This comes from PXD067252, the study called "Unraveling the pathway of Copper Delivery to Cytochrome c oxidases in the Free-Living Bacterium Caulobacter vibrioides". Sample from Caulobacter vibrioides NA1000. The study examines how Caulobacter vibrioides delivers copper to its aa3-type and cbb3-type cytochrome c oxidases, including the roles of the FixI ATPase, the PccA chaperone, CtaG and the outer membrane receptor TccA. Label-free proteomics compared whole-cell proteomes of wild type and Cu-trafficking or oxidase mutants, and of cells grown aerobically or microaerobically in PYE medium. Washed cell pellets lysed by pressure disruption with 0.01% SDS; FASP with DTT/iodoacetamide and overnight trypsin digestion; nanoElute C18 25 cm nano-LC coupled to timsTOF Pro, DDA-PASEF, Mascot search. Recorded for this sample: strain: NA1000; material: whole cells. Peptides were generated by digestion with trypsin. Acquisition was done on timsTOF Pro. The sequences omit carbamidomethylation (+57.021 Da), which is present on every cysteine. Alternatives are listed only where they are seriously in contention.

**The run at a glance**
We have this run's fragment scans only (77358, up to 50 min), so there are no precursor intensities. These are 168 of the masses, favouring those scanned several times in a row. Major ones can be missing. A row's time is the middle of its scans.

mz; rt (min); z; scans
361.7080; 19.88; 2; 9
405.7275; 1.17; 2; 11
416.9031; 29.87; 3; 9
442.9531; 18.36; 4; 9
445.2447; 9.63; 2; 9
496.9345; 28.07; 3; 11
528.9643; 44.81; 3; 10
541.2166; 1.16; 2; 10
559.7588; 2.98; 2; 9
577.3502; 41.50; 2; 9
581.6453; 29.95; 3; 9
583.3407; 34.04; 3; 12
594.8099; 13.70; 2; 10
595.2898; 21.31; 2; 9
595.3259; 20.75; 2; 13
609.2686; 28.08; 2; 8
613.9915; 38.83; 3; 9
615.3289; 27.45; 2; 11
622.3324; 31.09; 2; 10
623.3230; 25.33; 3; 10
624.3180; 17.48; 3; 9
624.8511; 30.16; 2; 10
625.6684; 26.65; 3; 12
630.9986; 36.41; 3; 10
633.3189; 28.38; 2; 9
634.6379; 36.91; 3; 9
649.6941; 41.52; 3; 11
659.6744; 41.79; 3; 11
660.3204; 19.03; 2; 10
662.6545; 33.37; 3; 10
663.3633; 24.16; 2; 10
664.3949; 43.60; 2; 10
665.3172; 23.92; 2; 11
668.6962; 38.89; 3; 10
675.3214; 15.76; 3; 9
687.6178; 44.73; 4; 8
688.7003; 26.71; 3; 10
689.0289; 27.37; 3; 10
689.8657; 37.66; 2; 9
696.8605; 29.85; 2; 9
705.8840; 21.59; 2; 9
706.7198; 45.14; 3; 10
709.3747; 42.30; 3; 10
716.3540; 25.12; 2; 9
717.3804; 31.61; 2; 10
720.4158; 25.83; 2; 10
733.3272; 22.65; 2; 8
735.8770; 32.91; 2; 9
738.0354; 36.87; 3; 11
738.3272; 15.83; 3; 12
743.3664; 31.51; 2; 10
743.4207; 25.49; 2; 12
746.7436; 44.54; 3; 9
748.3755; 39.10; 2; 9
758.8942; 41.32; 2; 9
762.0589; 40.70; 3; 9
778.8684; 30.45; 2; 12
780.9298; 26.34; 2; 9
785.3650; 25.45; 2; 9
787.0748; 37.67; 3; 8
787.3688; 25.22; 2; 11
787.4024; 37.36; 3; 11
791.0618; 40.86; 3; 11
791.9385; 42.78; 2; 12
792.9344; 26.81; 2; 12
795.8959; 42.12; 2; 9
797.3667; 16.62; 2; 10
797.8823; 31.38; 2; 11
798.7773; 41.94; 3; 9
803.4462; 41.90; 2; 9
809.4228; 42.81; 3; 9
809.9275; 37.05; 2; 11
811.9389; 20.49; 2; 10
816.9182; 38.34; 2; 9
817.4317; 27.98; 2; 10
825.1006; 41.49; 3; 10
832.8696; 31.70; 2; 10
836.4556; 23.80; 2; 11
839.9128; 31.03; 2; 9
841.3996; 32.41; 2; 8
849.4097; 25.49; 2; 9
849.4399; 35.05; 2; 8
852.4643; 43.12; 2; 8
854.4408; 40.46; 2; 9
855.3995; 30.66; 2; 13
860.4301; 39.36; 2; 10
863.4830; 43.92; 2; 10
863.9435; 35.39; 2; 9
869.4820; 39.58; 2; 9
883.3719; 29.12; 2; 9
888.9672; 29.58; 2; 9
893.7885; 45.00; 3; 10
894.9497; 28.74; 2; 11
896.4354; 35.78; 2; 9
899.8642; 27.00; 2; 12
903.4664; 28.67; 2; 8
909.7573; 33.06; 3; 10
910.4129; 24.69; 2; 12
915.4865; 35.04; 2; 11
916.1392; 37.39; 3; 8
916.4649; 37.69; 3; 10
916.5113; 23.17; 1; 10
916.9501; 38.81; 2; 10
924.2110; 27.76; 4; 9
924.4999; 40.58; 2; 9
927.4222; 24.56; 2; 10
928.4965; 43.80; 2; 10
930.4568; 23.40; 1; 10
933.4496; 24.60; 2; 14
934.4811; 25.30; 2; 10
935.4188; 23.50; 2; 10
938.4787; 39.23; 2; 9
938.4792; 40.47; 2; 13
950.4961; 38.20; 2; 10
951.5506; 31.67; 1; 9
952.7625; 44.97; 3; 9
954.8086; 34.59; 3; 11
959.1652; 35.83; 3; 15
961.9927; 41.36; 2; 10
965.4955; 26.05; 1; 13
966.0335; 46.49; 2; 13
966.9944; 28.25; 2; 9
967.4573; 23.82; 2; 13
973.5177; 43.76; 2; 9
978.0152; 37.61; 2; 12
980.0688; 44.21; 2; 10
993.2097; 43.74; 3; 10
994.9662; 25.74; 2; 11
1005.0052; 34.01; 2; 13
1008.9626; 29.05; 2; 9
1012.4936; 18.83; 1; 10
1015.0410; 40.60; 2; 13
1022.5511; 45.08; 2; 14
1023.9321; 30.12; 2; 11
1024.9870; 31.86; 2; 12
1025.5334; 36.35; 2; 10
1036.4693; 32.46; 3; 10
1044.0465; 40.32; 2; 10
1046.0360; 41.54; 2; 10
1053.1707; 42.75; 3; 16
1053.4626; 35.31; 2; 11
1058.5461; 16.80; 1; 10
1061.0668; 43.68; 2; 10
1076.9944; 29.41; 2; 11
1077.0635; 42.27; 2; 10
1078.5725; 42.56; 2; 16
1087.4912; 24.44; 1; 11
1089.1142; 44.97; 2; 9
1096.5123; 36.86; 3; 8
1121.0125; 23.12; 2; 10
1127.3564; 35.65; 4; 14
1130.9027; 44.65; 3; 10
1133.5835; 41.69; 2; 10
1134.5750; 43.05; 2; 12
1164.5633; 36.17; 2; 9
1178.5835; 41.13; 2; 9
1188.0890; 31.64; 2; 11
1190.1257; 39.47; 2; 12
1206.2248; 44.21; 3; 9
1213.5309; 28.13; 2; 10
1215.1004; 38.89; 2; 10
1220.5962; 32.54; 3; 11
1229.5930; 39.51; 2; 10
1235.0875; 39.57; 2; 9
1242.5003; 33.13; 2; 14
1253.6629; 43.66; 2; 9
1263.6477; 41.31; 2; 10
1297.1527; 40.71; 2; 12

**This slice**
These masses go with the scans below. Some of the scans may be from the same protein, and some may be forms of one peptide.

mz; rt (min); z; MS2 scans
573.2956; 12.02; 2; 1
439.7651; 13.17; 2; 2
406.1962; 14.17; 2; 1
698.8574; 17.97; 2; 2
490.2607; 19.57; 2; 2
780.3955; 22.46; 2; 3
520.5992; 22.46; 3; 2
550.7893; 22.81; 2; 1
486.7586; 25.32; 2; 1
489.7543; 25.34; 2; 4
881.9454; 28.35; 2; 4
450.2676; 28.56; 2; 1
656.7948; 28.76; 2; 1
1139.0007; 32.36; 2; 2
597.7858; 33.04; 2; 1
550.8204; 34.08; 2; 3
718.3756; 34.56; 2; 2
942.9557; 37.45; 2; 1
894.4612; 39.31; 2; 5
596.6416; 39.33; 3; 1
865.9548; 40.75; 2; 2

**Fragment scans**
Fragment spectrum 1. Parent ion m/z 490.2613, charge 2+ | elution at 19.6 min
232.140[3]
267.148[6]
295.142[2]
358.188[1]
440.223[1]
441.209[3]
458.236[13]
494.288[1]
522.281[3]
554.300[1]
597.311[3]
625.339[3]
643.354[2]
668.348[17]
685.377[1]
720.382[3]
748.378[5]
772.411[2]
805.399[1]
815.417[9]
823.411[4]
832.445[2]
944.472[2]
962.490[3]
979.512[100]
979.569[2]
Potential peptides: {"FFARPEGR": "confident, 99%"}
From: Autotransporter protein (CCNA_00290, A0A0H3C5K7)
Fragment annotation: 232.140 is y_2, 267.148 is a_2, 295.142 is b_2, 440.223 is y_4-H2O, 441.209 is y_4-NH3, 458.236 is y_4, 494.288 is a_4, 522.281 is b_4, 597.311 is y_5-NH3, 668.348 is y_6-NH3, 685.377 is y_6, 720.382 is a_6, 748.378 is b_6, 805.399 is b_7, 815.417 is y_7-NH3, 832.445 is y_7, 979.512 is parent

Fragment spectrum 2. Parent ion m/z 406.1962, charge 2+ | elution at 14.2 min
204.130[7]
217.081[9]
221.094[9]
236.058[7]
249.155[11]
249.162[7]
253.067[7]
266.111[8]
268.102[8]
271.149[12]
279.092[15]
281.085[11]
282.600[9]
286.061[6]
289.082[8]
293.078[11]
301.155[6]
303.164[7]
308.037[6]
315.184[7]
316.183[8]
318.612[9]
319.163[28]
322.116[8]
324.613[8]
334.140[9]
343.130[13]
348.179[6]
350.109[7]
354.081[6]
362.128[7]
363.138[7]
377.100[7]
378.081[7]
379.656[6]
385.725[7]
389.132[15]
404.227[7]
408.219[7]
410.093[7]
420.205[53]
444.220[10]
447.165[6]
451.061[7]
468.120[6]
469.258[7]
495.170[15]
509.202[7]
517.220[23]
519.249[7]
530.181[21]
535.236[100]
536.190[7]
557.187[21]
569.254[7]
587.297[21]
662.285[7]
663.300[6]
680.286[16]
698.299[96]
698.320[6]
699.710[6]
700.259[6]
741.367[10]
Potential peptides: {"LYDTDGK": "confident, 99%"}
From: Autotransporter protein (CCNA_00290, A0A0H3C5K7)
Fragment annotation: 204.130 is y_2, 217.081 is internal-DT, 249.162 is a_2, 301.155 is y_3-H2O, 319.163 is y_3, 389.132 is internal-DTDG, 420.205 is y_4, 495.170 is internal-YDTD, 517.220 is y_5-H2O, 535.236 is y_5, 680.286 is y_6-H2O, 698.299 is y_6

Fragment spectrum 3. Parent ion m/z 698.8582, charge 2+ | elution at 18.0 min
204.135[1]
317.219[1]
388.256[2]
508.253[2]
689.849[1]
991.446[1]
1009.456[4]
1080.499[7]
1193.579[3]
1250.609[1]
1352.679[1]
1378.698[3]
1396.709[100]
Potential peptides: {"YTSRPSTTDALGK": "fairly confident, 90%"}
From: Autotransporter protein (CCNA_00290, A0A0H3C5K7)
Fragment annotation: 204.135 is y_2, 317.219 is y_3, 388.256 is y_4, 508.253 is b_4, 689.849 is parent-H2O^2, 991.446 is b_9-H2O, 1009.456 is b_9, 1080.499 is b_10, 1193.579 is b_11, 1250.609 is b_12, 1396.709 is parent

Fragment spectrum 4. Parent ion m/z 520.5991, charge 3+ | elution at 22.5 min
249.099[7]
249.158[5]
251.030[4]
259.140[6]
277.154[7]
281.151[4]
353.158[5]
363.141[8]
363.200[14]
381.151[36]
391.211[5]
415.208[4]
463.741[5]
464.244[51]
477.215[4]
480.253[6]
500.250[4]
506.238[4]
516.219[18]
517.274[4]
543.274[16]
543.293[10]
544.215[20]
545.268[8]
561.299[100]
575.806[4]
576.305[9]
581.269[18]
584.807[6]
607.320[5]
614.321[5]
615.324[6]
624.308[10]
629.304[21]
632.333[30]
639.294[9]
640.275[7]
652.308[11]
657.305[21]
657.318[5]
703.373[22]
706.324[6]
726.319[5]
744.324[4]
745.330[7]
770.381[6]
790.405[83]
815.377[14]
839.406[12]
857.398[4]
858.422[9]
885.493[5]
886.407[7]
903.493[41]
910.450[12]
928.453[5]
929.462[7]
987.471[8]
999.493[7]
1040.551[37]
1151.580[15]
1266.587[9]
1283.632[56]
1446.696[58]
Potential peptides: {"LYDQHLSAAPTSTR": "confident, 99%"}
From: Citrate lyase beta chain/citryl-CoA lyase subunit (CCNA_03774, A0A0H3CCF9)
Fragment annotation: 249.158 is a_2, 259.140 is b_2-H2O, 277.154 is b_2, 281.151 is y_5^2, 363.200 is y_3, 381.151 is internal-DQH, 464.244 is y_4, 500.250 is b_9^2, 543.293 is y_5-H2O, 544.215 is internal-YDQH, 561.299 is y_5, 575.806 is y_11-H2O^2, 584.807 is y_11^2, 614.321 is y_6-H2O, 629.304 is a_5, 632.333 is y_6, 639.294 is b_5-H2O, 640.275 is b_5-NH3, 657.305 is b_5, 703.373 is y_7, 770.381 is b_6, 790.405 is y_8, 839.406 is b_7-H2O, 885.493 is y_9-H2O, 903.493 is y_9, 910.450 is b_8-H2O, 928.453 is b_8, 999.493 is b_9, 1040.551 is y_10, 1151.580 is y_11-NH3, 1283.632 is y_12, 1446.696 is y_13

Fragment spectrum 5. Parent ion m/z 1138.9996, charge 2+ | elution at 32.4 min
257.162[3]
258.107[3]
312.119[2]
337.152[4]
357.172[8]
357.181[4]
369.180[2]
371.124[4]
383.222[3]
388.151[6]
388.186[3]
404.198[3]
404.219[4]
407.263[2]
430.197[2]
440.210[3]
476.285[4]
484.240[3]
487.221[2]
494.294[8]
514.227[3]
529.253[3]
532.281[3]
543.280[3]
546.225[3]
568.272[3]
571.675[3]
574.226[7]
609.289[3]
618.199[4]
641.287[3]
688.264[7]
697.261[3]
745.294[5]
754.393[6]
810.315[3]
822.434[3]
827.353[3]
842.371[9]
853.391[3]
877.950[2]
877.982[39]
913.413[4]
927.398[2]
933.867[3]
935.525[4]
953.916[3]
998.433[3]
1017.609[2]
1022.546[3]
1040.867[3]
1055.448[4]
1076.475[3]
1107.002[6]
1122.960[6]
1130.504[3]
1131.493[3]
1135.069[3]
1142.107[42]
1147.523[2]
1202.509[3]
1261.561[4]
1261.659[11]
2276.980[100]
Potential peptides: {"NSADWNGVTANAYAGM[Oxidation]AYEQK": "confident, 99%"}
From: Autotransporter protein (CCNA_00290, A0A0H3C5K7)
Fragment annotation: 257.162 is y_2-H2O, 371.124 is b_4-NH3, 388.151 is b_4, 404.219 is y_3, 574.226 is b_5, 688.264 is b_6, 745.294 is b_7, 842.371 is y_7, 913.413 is y_8, 927.398 is b_9-H2O, 998.433 is b_10-H2O, 1076.475 is y_9, 1107.002 is parent-CH4SO^2, 1130.504 is b_11, 1147.523 is y_10, 1261.561 is y_11

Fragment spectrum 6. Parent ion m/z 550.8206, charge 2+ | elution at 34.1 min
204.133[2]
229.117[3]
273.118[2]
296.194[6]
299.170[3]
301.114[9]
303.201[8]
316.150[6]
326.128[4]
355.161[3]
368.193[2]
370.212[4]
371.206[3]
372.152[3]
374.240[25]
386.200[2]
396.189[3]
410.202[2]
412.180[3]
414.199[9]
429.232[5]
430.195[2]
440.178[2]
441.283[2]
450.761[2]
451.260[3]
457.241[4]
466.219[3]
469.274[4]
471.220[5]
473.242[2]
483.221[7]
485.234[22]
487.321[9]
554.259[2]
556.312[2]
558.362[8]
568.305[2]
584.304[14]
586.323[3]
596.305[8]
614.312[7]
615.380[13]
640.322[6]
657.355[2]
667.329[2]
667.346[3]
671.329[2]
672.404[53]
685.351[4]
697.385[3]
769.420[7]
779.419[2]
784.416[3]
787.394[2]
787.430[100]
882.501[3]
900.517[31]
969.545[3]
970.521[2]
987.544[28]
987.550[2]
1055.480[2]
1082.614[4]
Potential peptides: {"LSIDGGAIAVGK": "confident, 99%"}
From: Autotransporter protein (CCNA_00290, A0A0H3C5K7)
Fragment annotation: 204.133 is y_2, 229.117 is internal-ID, 296.194 is b_3-H2O, 299.170 is internal-GGAI, 301.114 is internal-DGGA, 303.201 is y_3, 316.150 is internal-SID, 374.240 is y_4, 429.232 is b_4, 450.761 is y_10^2, 487.321 is y_5, 558.362 is y_6, 586.323 is a_7, 596.305 is b_7-H2O, 614.312 is b_7, 615.380 is y_7, 672.404 is y_8, 769.420 is y_9-H2O, 787.430 is y_9, 882.501 is y_10-H2O, 900.517 is y_10, 969.545 is y_11-H2O, 970.521 is y_11-NH3, 987.550 is y_11

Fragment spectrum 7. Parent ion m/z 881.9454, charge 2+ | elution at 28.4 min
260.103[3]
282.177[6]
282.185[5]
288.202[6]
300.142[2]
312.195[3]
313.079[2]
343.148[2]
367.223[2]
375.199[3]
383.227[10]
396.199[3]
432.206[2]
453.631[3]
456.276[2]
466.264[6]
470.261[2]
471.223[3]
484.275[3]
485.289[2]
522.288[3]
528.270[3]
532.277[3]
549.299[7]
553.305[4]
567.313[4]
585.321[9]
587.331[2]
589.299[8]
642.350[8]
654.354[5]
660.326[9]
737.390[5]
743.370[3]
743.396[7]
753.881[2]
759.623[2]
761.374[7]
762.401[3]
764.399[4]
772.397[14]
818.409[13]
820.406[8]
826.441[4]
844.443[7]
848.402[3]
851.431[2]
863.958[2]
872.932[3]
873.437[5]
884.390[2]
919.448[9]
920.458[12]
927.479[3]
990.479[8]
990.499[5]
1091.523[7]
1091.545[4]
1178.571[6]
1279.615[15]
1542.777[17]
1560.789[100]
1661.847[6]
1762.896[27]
Potential peptides: {"TTPIATSTATGTAADDIR": "confident, 99%"}
From: Autotransporter protein (CCNA_00290, A0A0H3C5K7)
Fragment annotation: 288.202 is y_2, 383.227 is internal-TPIA, 466.264 is b_5-H2O, 470.261 is internal-PIATS, 484.275 is b_5, 567.313 is b_6-H2O, 585.321 is b_6, 589.299 is y_5, 654.354 is b_7-H2O, 660.326 is y_6, 743.370 is y_7-H2O, 761.374 is y_7, 772.397 is y_16-NH3^2, 818.409 is y_8, 826.441 is b_9-H2O, 844.443 is b_9, 872.932 is parent-H2O^2, 873.437 is parent-NH3^2, 919.448 is y_9, 927.479 is b_10-H2O, 990.479 is y_10, 1091.523 is y_11, 1178.571 is y_12, 1279.615 is y_13, 1542.777 is y_16-H2O, 1560.789 is y_16, 1661.847 is y_17

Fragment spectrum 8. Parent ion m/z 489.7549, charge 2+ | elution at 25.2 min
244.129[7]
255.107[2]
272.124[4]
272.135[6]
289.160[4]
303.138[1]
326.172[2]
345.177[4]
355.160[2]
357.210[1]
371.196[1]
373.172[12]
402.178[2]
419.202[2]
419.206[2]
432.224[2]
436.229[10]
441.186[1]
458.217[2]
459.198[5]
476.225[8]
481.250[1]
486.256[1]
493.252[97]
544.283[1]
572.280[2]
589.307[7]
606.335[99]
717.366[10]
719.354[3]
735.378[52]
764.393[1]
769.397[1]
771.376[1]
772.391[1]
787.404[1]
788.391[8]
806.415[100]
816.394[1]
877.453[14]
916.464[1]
Potential peptides: {"TAAEIGFNR": "confident, 99%"}
From: Autotransporter protein (CCNA_00290, A0A0H3C5K7)
Fragment annotation: 244.129 is b_3, 272.124 is internal-AAE, 272.135 is y_2-NH3, 289.160 is y_2, 345.177 is a_4, 355.160 is b_4-H2O, 373.172 is b_4, 419.202 is y_3-NH3, 432.224 is internal-IGFN, 436.229 is y_3, 476.225 is y_4-NH3, 486.256 is b_5, 493.252 is y_4, 589.307 is y_5-NH3, 606.335 is y_5, 717.366 is y_6-H2O, 735.378 is y_6, 806.415 is y_7, 877.453 is y_8

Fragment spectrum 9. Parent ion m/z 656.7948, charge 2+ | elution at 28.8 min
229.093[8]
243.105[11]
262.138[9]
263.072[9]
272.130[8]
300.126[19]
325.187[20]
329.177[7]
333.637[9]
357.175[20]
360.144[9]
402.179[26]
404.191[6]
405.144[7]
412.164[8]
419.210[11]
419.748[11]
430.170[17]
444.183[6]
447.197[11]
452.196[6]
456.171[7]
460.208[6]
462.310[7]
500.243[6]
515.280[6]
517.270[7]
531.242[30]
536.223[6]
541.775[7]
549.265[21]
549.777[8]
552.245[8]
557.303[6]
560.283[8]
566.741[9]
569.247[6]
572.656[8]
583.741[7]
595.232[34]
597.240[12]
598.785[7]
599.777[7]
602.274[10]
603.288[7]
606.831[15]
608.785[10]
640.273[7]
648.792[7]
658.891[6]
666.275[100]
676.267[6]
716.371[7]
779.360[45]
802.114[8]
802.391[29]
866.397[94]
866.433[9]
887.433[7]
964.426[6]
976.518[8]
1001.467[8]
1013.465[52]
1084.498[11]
Potential peptides: {"GGNAFSLAAM[Oxidation]DDK": "confident, 99%"}
From: Autotransporter protein (CCNA_00290, A0A0H3C5K7)
Fragment annotation: 229.093 is b_3, 262.138 is y_2, 263.072 is internal-M[Oxidation]D, 300.126 is b_4, 333.637 is y_6^2, 360.144 is y_3-NH3, 405.144 is internal-AAM[Oxidation]D, 430.170 is b_5-NH3, 447.197 is b_5, 531.242 is y_5-CH4SO, 595.232 is y_5, 599.777 is y_11^2, 602.274 is y_6-CH4SO, 666.275 is y_6, 779.360 is y_7, 802.391 is y_8-CH4SO, 866.397 is y_8, 1013.465 is y_9, 1084.498 is y_10

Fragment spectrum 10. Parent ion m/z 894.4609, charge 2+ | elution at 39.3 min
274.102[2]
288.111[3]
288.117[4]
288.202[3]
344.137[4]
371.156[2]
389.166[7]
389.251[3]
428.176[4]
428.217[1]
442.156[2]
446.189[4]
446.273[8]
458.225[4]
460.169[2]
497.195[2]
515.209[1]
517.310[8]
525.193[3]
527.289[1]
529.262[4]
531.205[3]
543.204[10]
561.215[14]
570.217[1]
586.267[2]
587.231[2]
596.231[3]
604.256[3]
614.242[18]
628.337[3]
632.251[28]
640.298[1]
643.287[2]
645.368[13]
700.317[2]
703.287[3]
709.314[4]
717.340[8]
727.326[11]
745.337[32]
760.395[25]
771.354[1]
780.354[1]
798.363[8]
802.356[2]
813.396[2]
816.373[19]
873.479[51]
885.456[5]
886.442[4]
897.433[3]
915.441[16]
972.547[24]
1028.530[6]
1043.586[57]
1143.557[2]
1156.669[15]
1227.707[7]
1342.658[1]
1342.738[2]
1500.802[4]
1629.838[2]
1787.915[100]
Potential peptides: {"TGETGDAIAVLDQAGTLR": "confident, 99%"}
From: Autotransporter protein (CCNA_00290, A0A0H3C5K7)
Fragment annotation: 274.102 is internal-TGD, 288.117 is b_3, 288.202 is y_2, 371.156 is b_4-H2O, 389.166 is b_4, 389.251 is y_3, 428.176 is b_5-H2O, 428.217 is internal-LDQA, 446.189 is b_5, 446.273 is y_4, 517.310 is y_5, 543.204 is b_6-H2O, 561.215 is b_6, 604.256 is a_7, 614.242 is b_7-H2O, 628.337 is y_6-NH3, 632.251 is b_7, 645.368 is y_6, 717.340 is a_8, 727.326 is b_8-H2O, 745.337 is b_8, 760.395 is y_7, 798.363 is b_9-H2O, 816.373 is b_9, 873.479 is y_8, 885.456 is parent-H2O^2, 897.433 is b_10-H2O, 915.441 is b_10, 972.547 is y_9, 1028.530 is b_11, 1043.586 is y_10, 1143.557 is b_12, 1156.669 is y_11, 1227.707 is y_12, 1342.658 is b_14, 1342.738 is y_13, 1500.802 is y_15, 1629.838 is y_16, 1787.915 is parent

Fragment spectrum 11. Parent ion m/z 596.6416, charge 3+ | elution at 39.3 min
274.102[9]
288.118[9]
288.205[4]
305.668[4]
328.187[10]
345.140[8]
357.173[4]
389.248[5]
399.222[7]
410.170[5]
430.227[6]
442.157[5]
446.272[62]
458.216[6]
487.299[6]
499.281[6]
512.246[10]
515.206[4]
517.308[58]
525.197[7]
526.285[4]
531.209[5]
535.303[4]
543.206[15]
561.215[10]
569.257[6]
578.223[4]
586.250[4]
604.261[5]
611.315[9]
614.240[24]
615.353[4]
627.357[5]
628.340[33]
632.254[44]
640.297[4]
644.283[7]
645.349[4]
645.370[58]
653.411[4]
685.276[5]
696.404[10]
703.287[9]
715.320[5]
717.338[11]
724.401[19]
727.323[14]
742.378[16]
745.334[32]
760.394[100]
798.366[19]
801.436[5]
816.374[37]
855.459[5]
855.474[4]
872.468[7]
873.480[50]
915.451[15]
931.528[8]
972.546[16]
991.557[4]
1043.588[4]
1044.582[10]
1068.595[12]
The same neutral mass as scan 10, at another charge and at about the same time. The peaks in common include scan 10's y_3, y_4, y_5, y_6, y_7, y_8, y_9 and y_10.
Potential peptides: {"TGETGDAIAVLDQAGTLR": "confident, 99%"}
From: Autotransporter protein (CCNA_00290, A0A0H3C5K7)
Fragment annotation: 274.102 is internal-TGD, 288.118 is b_3, 288.205 is y_2, 328.187 is internal-VLD, 345.140 is internal-GETG, 389.248 is y_3, 399.222 is internal-AVLD, 446.272 is y_4, 517.308 is y_5, 543.206 is b_6-H2O, 561.215 is b_6, 604.261 is a_7, 614.240 is b_7-H2O, 627.357 is y_6-H2O, 628.340 is y_6-NH3, 632.254 is b_7, 645.370 is y_6, 717.338 is a_8, 727.323 is b_8-H2O, 742.378 is y_7-H2O, 745.334 is b_8, 760.394 is y_7, 798.366 is b_9-H2O, 816.374 is b_9, 855.474 is y_8-H2O, 873.480 is y_8, 915.451 is b_10, 972.546 is y_9, 1043.588 is y_10

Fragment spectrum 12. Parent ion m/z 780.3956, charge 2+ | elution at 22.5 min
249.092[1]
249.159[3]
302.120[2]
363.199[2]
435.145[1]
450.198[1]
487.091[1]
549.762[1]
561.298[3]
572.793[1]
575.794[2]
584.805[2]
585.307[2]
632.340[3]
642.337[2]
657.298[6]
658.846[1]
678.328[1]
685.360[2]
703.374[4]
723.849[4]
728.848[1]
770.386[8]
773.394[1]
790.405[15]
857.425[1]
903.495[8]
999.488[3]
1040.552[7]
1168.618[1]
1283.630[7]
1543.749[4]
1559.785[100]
Same neutral mass as scan 4, at another charge and at about the same time. The peaks in common include that scan's y_5, y_6, y_7, y_8, y_9, y_10, y_11^2 and y_12.
Potential peptides: {"LYDQHLSAAPTSTR": "confident, 99%"}
From: Citrate lyase beta chain/citryl-CoA lyase subunit (CCNA_03774, A0A0H3CCF9)
Fragment annotation: 249.159 is a_2, 363.199 is y_3, 561.298 is y_5, 575.794 is y_11-H2O^2, 584.805 is y_11^2, 585.307 is y_11^2 13C, 632.340 is y_6, 657.298 is b_5, 685.360 is y_7-H2O, 703.374 is y_7, 723.849 is y_13^2, 770.386 is b_6, 773.394 is y_8-NH3, 790.405 is y_8, 857.425 is b_7, 903.495 is y_9, 999.488 is b_9, 1040.552 is y_10, 1168.618 is y_11, 1283.630 is y_12, 1559.785 is parent

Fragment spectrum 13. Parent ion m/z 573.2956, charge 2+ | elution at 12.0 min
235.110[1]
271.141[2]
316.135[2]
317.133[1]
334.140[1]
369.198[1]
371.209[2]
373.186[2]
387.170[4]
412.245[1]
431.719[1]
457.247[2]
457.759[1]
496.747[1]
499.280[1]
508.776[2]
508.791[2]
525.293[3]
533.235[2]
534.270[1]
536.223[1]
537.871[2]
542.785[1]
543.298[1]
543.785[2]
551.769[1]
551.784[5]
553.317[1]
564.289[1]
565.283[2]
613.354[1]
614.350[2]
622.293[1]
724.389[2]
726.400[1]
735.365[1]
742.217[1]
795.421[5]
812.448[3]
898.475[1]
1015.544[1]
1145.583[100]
Potential peptides: {"MTTAQANRPR": "fairly confident, 90%"}
From: Citrate lyase beta chain/citryl-CoA lyase subunit (CCNA_03774, A0A0H3CCF9)
Fragment annotation: 316.135 is b_3-H2O, 334.140 is b_3, 371.209 is y_6^2, 387.170 is b_4-H2O, 457.247 is y_8^2, 525.293 is y_4-NH3, 533.235 is b_5, 564.289 is parent-H2O^2, 613.354 is y_5, 724.389 is y_6-NH3, 795.421 is y_7-NH3, 812.448 is y_7, 1145.583 is parent

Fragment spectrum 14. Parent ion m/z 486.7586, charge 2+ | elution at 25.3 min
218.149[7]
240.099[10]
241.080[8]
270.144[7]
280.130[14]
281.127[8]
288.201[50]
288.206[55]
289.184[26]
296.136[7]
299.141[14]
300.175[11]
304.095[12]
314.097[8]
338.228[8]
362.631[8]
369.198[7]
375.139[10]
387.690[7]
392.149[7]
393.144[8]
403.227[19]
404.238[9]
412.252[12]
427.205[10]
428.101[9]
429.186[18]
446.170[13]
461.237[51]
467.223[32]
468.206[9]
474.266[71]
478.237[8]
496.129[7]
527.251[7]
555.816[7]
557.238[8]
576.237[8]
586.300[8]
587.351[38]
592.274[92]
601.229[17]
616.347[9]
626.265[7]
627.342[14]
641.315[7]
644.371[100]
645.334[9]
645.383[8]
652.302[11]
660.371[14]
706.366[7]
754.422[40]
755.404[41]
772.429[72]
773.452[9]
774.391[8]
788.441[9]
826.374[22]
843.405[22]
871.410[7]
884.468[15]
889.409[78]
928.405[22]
Potential peptides: {"AEQGLADLR": "confident, 99%"}
From: Polar flagellum positioning protein pflI (pflI, A0A0H3CB90)
Fragment annotation: 288.201 is y_2, 403.227 is y_3, 474.266 is y_4, 587.351 is y_5, 627.342 is y_6-NH3, 644.371 is y_6, 754.422 is y_7-H2O, 755.404 is y_7-NH3, 772.429 is y_7

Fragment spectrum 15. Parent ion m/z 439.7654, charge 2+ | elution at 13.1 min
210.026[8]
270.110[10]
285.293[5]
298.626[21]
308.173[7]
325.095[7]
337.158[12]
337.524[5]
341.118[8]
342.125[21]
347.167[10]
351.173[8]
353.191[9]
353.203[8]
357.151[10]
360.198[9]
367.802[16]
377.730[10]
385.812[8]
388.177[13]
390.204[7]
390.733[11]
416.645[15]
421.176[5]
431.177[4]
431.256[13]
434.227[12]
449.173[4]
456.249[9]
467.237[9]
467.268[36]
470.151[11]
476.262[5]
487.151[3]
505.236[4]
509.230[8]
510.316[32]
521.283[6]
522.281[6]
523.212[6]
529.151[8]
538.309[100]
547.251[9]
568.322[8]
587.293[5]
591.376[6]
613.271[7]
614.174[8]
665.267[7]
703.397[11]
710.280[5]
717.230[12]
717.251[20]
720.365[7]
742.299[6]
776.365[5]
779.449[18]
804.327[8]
Potential peptides: {"VNRPAPPK": "fairly confident, 90%"}
From: Polar flagellum positioning protein pflI (pflI, A0A0H3CB90)
Fragment annotation: 353.191 is b_3-NH3, 431.256 is parent-NH3^2, 467.268 is b_4, 510.316 is a_5, 521.283 is b_5-NH3, 538.309 is b_5, 779.449 is y_7

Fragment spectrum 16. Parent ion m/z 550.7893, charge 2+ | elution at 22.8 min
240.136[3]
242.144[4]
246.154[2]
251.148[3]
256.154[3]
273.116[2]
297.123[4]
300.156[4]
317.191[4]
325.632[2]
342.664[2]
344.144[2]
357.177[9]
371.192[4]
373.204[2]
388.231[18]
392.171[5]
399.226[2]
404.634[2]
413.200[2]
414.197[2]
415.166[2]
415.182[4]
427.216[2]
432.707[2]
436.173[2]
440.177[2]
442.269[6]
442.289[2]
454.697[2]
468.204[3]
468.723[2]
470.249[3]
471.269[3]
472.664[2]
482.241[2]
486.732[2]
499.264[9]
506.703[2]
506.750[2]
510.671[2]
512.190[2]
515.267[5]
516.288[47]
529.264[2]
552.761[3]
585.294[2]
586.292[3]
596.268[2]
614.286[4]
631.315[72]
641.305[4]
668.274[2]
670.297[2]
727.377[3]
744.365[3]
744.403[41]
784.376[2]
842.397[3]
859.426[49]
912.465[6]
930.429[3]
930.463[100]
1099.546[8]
Potential peptides: {"AVADLDQAAAR": "confident, 99%"}
From: Polar flagellum positioning protein pflI (pflI, A0A0H3CB90)
Fragment annotation: 246.154 is y_2, 300.156 is internal-ADL, 317.191 is y_3, 344.144 is internal-DLD, 357.177 is b_4, 388.231 is y_4, 399.226 is internal-VADL, 415.182 is internal-ADLD, 499.264 is y_5-NH3, 506.750 is y_10-NH3^2, 515.267 is y_10^2, 516.288 is y_5, 585.294 is b_6, 614.286 is y_6-NH3, 631.315 is y_6, 727.377 is y_7-NH3, 744.403 is y_7, 784.376 is b_8, 842.397 is y_8-NH3, 859.426 is y_8, 912.465 is y_9-H2O, 930.463 is y_9

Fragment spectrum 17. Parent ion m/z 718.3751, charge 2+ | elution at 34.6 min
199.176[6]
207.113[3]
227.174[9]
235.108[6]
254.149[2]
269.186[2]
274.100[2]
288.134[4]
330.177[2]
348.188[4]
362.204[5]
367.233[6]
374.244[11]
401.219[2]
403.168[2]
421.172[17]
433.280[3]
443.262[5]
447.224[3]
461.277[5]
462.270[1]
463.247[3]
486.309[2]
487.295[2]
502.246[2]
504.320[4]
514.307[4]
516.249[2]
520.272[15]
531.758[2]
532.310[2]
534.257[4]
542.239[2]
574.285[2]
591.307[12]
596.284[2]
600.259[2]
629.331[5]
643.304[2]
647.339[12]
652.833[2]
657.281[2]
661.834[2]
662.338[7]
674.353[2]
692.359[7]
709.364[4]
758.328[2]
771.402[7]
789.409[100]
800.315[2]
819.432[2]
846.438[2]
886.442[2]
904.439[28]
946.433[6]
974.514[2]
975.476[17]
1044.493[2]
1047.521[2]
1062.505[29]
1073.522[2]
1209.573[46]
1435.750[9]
Potential peptides: {"LLFSADPTAGTNTK": "confident, 99%"}
From: Autotransporter protein (CCNA_00290, A0A0H3C5K7)
Fragment annotation: 207.113 is internal-FS-CO, 227.174 is b_2, 235.108 is internal-FS, 362.204 is y_3, 374.244 is b_3, 421.172 is internal-FSAD, 433.280 is a_4, 443.262 is b_4-H2O, 461.277 is b_4, 463.247 is y_4, 504.320 is a_5, 514.307 is b_5-H2O, 520.272 is y_5, 531.758 is y_11^2, 532.310 is b_5, 574.285 is y_6-NH3, 591.307 is y_6, 596.284 is y_12-H2O^2, 629.331 is b_6-H2O, 647.339 is b_6, 652.833 is y_13-H2O^2, 661.834 is y_13^2, 674.353 is y_7-H2O, 692.359 is y_7, 709.364 is parent-H2O^2, 771.402 is y_8-H2O, 789.409 is y_8, 904.439 is y_9, 975.476 is y_10, 1044.493 is y_11-H2O, 1062.505 is y_11, 1209.573 is y_12, 1435.750 is parent

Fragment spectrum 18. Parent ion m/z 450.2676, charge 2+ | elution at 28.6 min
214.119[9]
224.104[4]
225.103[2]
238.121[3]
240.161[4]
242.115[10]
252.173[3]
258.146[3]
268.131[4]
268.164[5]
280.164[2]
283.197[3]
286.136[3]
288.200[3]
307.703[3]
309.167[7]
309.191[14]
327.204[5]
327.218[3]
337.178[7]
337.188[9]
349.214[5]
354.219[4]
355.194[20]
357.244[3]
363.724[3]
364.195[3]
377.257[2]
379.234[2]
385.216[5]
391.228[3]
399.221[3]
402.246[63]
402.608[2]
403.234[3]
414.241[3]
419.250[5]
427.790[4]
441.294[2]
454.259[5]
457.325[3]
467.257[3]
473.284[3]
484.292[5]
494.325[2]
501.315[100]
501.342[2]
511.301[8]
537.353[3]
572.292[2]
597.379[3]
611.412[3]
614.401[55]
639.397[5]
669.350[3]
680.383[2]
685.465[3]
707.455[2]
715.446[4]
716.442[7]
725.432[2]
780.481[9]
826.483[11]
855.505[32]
Potential peptides: {"TT[Dehydrated]TLVGGLR": "tentative, 60%", "T[Dehydrated]TTLVGGLR": "doubtful, 30%"}
From: Autotransporter protein (CCNA_00290, A0A0H3C5K7)
Fragment annotation (best match): 214.119 is internal-VGG, 258.146 is a_3, 268.131 is b_3-H2O, 286.136 is b_3, 288.200 is y_2, 307.703 is y_6^2, 327.204 is internal-LVGG, 385.216 is y_4-NH3, 391.228 is y_8-NH3^2, 399.221 is b_4, 402.246 is y_4, 484.292 is y_5-NH3, 501.315 is y_5, 597.379 is y_6-NH3, 614.401 is y_6, 715.446 is y_7, 725.432 is b_8, 780.481 is y_8-H2O

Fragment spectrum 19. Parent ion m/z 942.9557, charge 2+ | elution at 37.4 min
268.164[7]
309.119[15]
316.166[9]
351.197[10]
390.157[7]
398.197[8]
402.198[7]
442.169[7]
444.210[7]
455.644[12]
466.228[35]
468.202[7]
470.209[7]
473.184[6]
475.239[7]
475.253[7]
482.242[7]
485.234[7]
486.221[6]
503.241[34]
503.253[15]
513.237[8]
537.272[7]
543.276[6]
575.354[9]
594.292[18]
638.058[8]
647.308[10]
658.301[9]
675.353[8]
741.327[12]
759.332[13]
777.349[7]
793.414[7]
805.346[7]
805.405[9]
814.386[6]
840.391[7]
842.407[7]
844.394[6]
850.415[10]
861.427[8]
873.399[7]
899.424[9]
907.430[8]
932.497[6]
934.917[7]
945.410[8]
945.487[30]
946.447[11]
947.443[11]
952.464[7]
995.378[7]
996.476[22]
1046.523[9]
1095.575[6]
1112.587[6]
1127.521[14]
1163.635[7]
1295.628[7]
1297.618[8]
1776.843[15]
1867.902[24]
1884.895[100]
Potential peptides: {"TSSNLSGELGVVM[Oxidation]GADFGK": "confident, 99%"}
From: Autotransporter protein (CCNA_00290, A0A0H3C5K7)
Fragment annotation: 351.197 is y_3, 390.157 is b_4, 402.198 is internal-SSNL, 466.228 is y_4, 475.253 is a_5, 485.234 is b_5-H2O, 486.221 is b_5-NH3, 503.241 is b_5, 537.272 is y_5, 594.292 is y_6, 647.308 is b_7, 741.327 is y_7, 805.405 is y_16^2, 840.391 is y_8, 946.447 is b_10, 947.443 is b_10 13C, 996.476 is y_10, 1295.628 is y_13, 1884.895 is parent

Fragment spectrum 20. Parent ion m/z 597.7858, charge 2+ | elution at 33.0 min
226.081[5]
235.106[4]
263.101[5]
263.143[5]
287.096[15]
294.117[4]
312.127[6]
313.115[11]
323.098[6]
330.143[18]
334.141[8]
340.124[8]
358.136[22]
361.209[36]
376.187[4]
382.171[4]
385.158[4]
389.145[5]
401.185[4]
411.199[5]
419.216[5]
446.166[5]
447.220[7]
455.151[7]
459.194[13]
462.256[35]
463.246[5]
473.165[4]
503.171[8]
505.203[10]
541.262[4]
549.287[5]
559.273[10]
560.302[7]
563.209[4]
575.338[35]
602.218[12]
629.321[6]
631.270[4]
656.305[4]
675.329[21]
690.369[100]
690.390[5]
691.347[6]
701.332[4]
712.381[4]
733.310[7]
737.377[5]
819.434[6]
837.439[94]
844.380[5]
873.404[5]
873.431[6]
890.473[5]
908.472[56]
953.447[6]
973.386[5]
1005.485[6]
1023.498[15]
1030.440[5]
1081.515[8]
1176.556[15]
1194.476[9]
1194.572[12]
Potential peptides: {"GGGDAFDLTVDK": "confident, 99%"}
From: Autotransporter protein (CCNA_00290, A0A0H3C5K7)
Fragment annotation: 235.106 is internal-FD-CO, 263.101 is internal-FD, 287.096 is b_4, 330.143 is a_5, 334.141 is internal-DAF, 340.124 is b_5-H2O, 358.136 is b_5, 361.209 is y_3, 376.187 is internal-FDL, 419.216 is y_7^2, 462.256 is y_4, 505.203 is b_6, 575.338 is y_5, 602.218 is b_7-H2O, 690.369 is y_6, 733.310 is b_8, 819.434 is y_7-H2O, 837.439 is y_7, 890.473 is y_8-H2O, 908.472 is y_8, 1005.485 is y_9-H2O, 1023.498 is y_9, 1030.440 is b_11-H2O

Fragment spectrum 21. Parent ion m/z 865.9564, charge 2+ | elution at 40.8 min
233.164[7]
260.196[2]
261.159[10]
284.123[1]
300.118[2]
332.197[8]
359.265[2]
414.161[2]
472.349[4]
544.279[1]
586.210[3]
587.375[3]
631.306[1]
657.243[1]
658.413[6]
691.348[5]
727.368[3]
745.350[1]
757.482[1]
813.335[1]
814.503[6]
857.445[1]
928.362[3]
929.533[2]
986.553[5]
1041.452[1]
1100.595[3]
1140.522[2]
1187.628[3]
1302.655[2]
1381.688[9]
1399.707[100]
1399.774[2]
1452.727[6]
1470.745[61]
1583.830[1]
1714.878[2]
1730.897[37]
Potential peptides: {"FIAPDSNGDGVADLVLK": "confident, 99%"}
From: Autotransporter protein (CCNA_00290, A0A0H3C5K7)
Fragment annotation: 233.164 is a_2, 260.196 is y_2, 261.159 is b_2, 284.123 is internal-APD, 300.118 is internal-PDS, 332.197 is b_3, 359.265 is y_3, 414.161 is internal-PDSN, 472.349 is y_4, 544.279 is b_5, 586.210 is internal-PDSNGD, 587.375 is y_5, 631.306 is b_6, 658.413 is y_6, 691.348 is y_14-H2O^2, 727.368 is y_15-NH3^2, 745.350 is b_7, 757.482 is y_7, 814.503 is y_8, 857.445 is parent-NH3^2, 929.533 is y_9, 986.553 is y_10, 1100.595 is y_11, 1187.628 is y_12, 1302.655 is y_13, 1381.688 is y_14-H2O, 1399.707 is y_14, 1452.727 is y_15-H2O, 1470.745 is y_15, 1583.830 is y_16, 1730.897 is parent

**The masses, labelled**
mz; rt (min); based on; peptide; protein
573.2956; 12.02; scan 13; MTTAQANRPR; Citrate lyase beta chain/citryl-CoA lyase subunit (A0A0H3CCF9)
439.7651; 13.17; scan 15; VNRPAPPK; pflI
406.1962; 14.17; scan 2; LYDTDGK; Autotransporter protein (A0A0H3C5K7)
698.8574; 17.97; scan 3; YTSRPSTTDALGK; Autotransporter protein (A0A0H3C5K7)
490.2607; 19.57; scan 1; FFARPEGR; Autotransporter protein (A0A0H3C5K7)
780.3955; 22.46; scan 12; LYDQHLSAAPTSTR; Citrate lyase beta chain/citryl-CoA lyase subunit (A0A0H3CCF9)
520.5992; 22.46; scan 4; LYDQHLSAAPTSTR; Citrate lyase beta chain/citryl-CoA lyase subunit (A0A0H3CCF9)
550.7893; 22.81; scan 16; AVADLDQAAAR; pflI
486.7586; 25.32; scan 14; AEQGLADLR; pflI
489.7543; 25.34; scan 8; TAAEIGFNR; Autotransporter protein (A0A0H3C5K7)
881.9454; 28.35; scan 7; TTPIATSTATGTAADDIR; Autotransporter protein (A0A0H3C5K7)
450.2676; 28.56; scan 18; TT[Dehydrated]TLVGGLR (site uncertain); Autotransporter protein (A0A0H3C5K7)
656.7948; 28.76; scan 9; GGNAFSLAAM[Oxidation]DDK; Autotransporter protein (A0A0H3C5K7)
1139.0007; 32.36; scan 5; NSADWNGVTANAYAGM[Oxidation]AYEQK; Autotransporter protein (A0A0H3C5K7)
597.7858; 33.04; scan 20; GGGDAFDLTVDK; Autotransporter protein (A0A0H3C5K7)
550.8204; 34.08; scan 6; LSIDGGAIAVGK; Autotransporter protein (A0A0H3C5K7)
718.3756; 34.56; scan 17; LLFSADPTAGTNTK; Autotransporter protein (A0A0H3C5K7)
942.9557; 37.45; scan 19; TSSNLSGELGVVM[Oxidation]GADFGK; Autotransporter protein (A0A0H3C5K7)
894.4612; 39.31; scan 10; TGETGDAIAVLDQAGTLR; Autotransporter protein (A0A0H3C5K7)
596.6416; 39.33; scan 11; TGETGDAIAVLDQAGTLR; Autotransporter protein (A0A0H3C5K7)
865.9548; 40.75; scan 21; FIAPDSNGDGVADLVLK; Autotransporter protein (A0A0H3C5K7)

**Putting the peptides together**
- Scans 1, 2, 3, 5, 6, 7, 8, 9, 10, 11, 17, 18, 19, 20 and 21: 14 peptides of Autotransporter protein (CCNA_00290, A0A0H3C5K7). These scans cover residues 37-54, 246-258, 374-382, 457-474, 587-605, 636-649, 722-730, 906-943, 947-954, 969-980, 982-1000 and 1029-1041 of its 1085 residues.
- Scans 4, 12 and 13: 2 peptides of Citrate lyase beta chain/citryl-CoA lyase subunit (CCNA_03774, A0A0H3CCF9). These scans cover residues 1-10 and 109-122 of its 295 residues.
- Scans 14, 15 and 16: 3 peptides of Polar flagellum positioning protein pflI (pflI, A0A0H3CB90). These scans cover residues 43-62 and 90-97 of its 194 residues.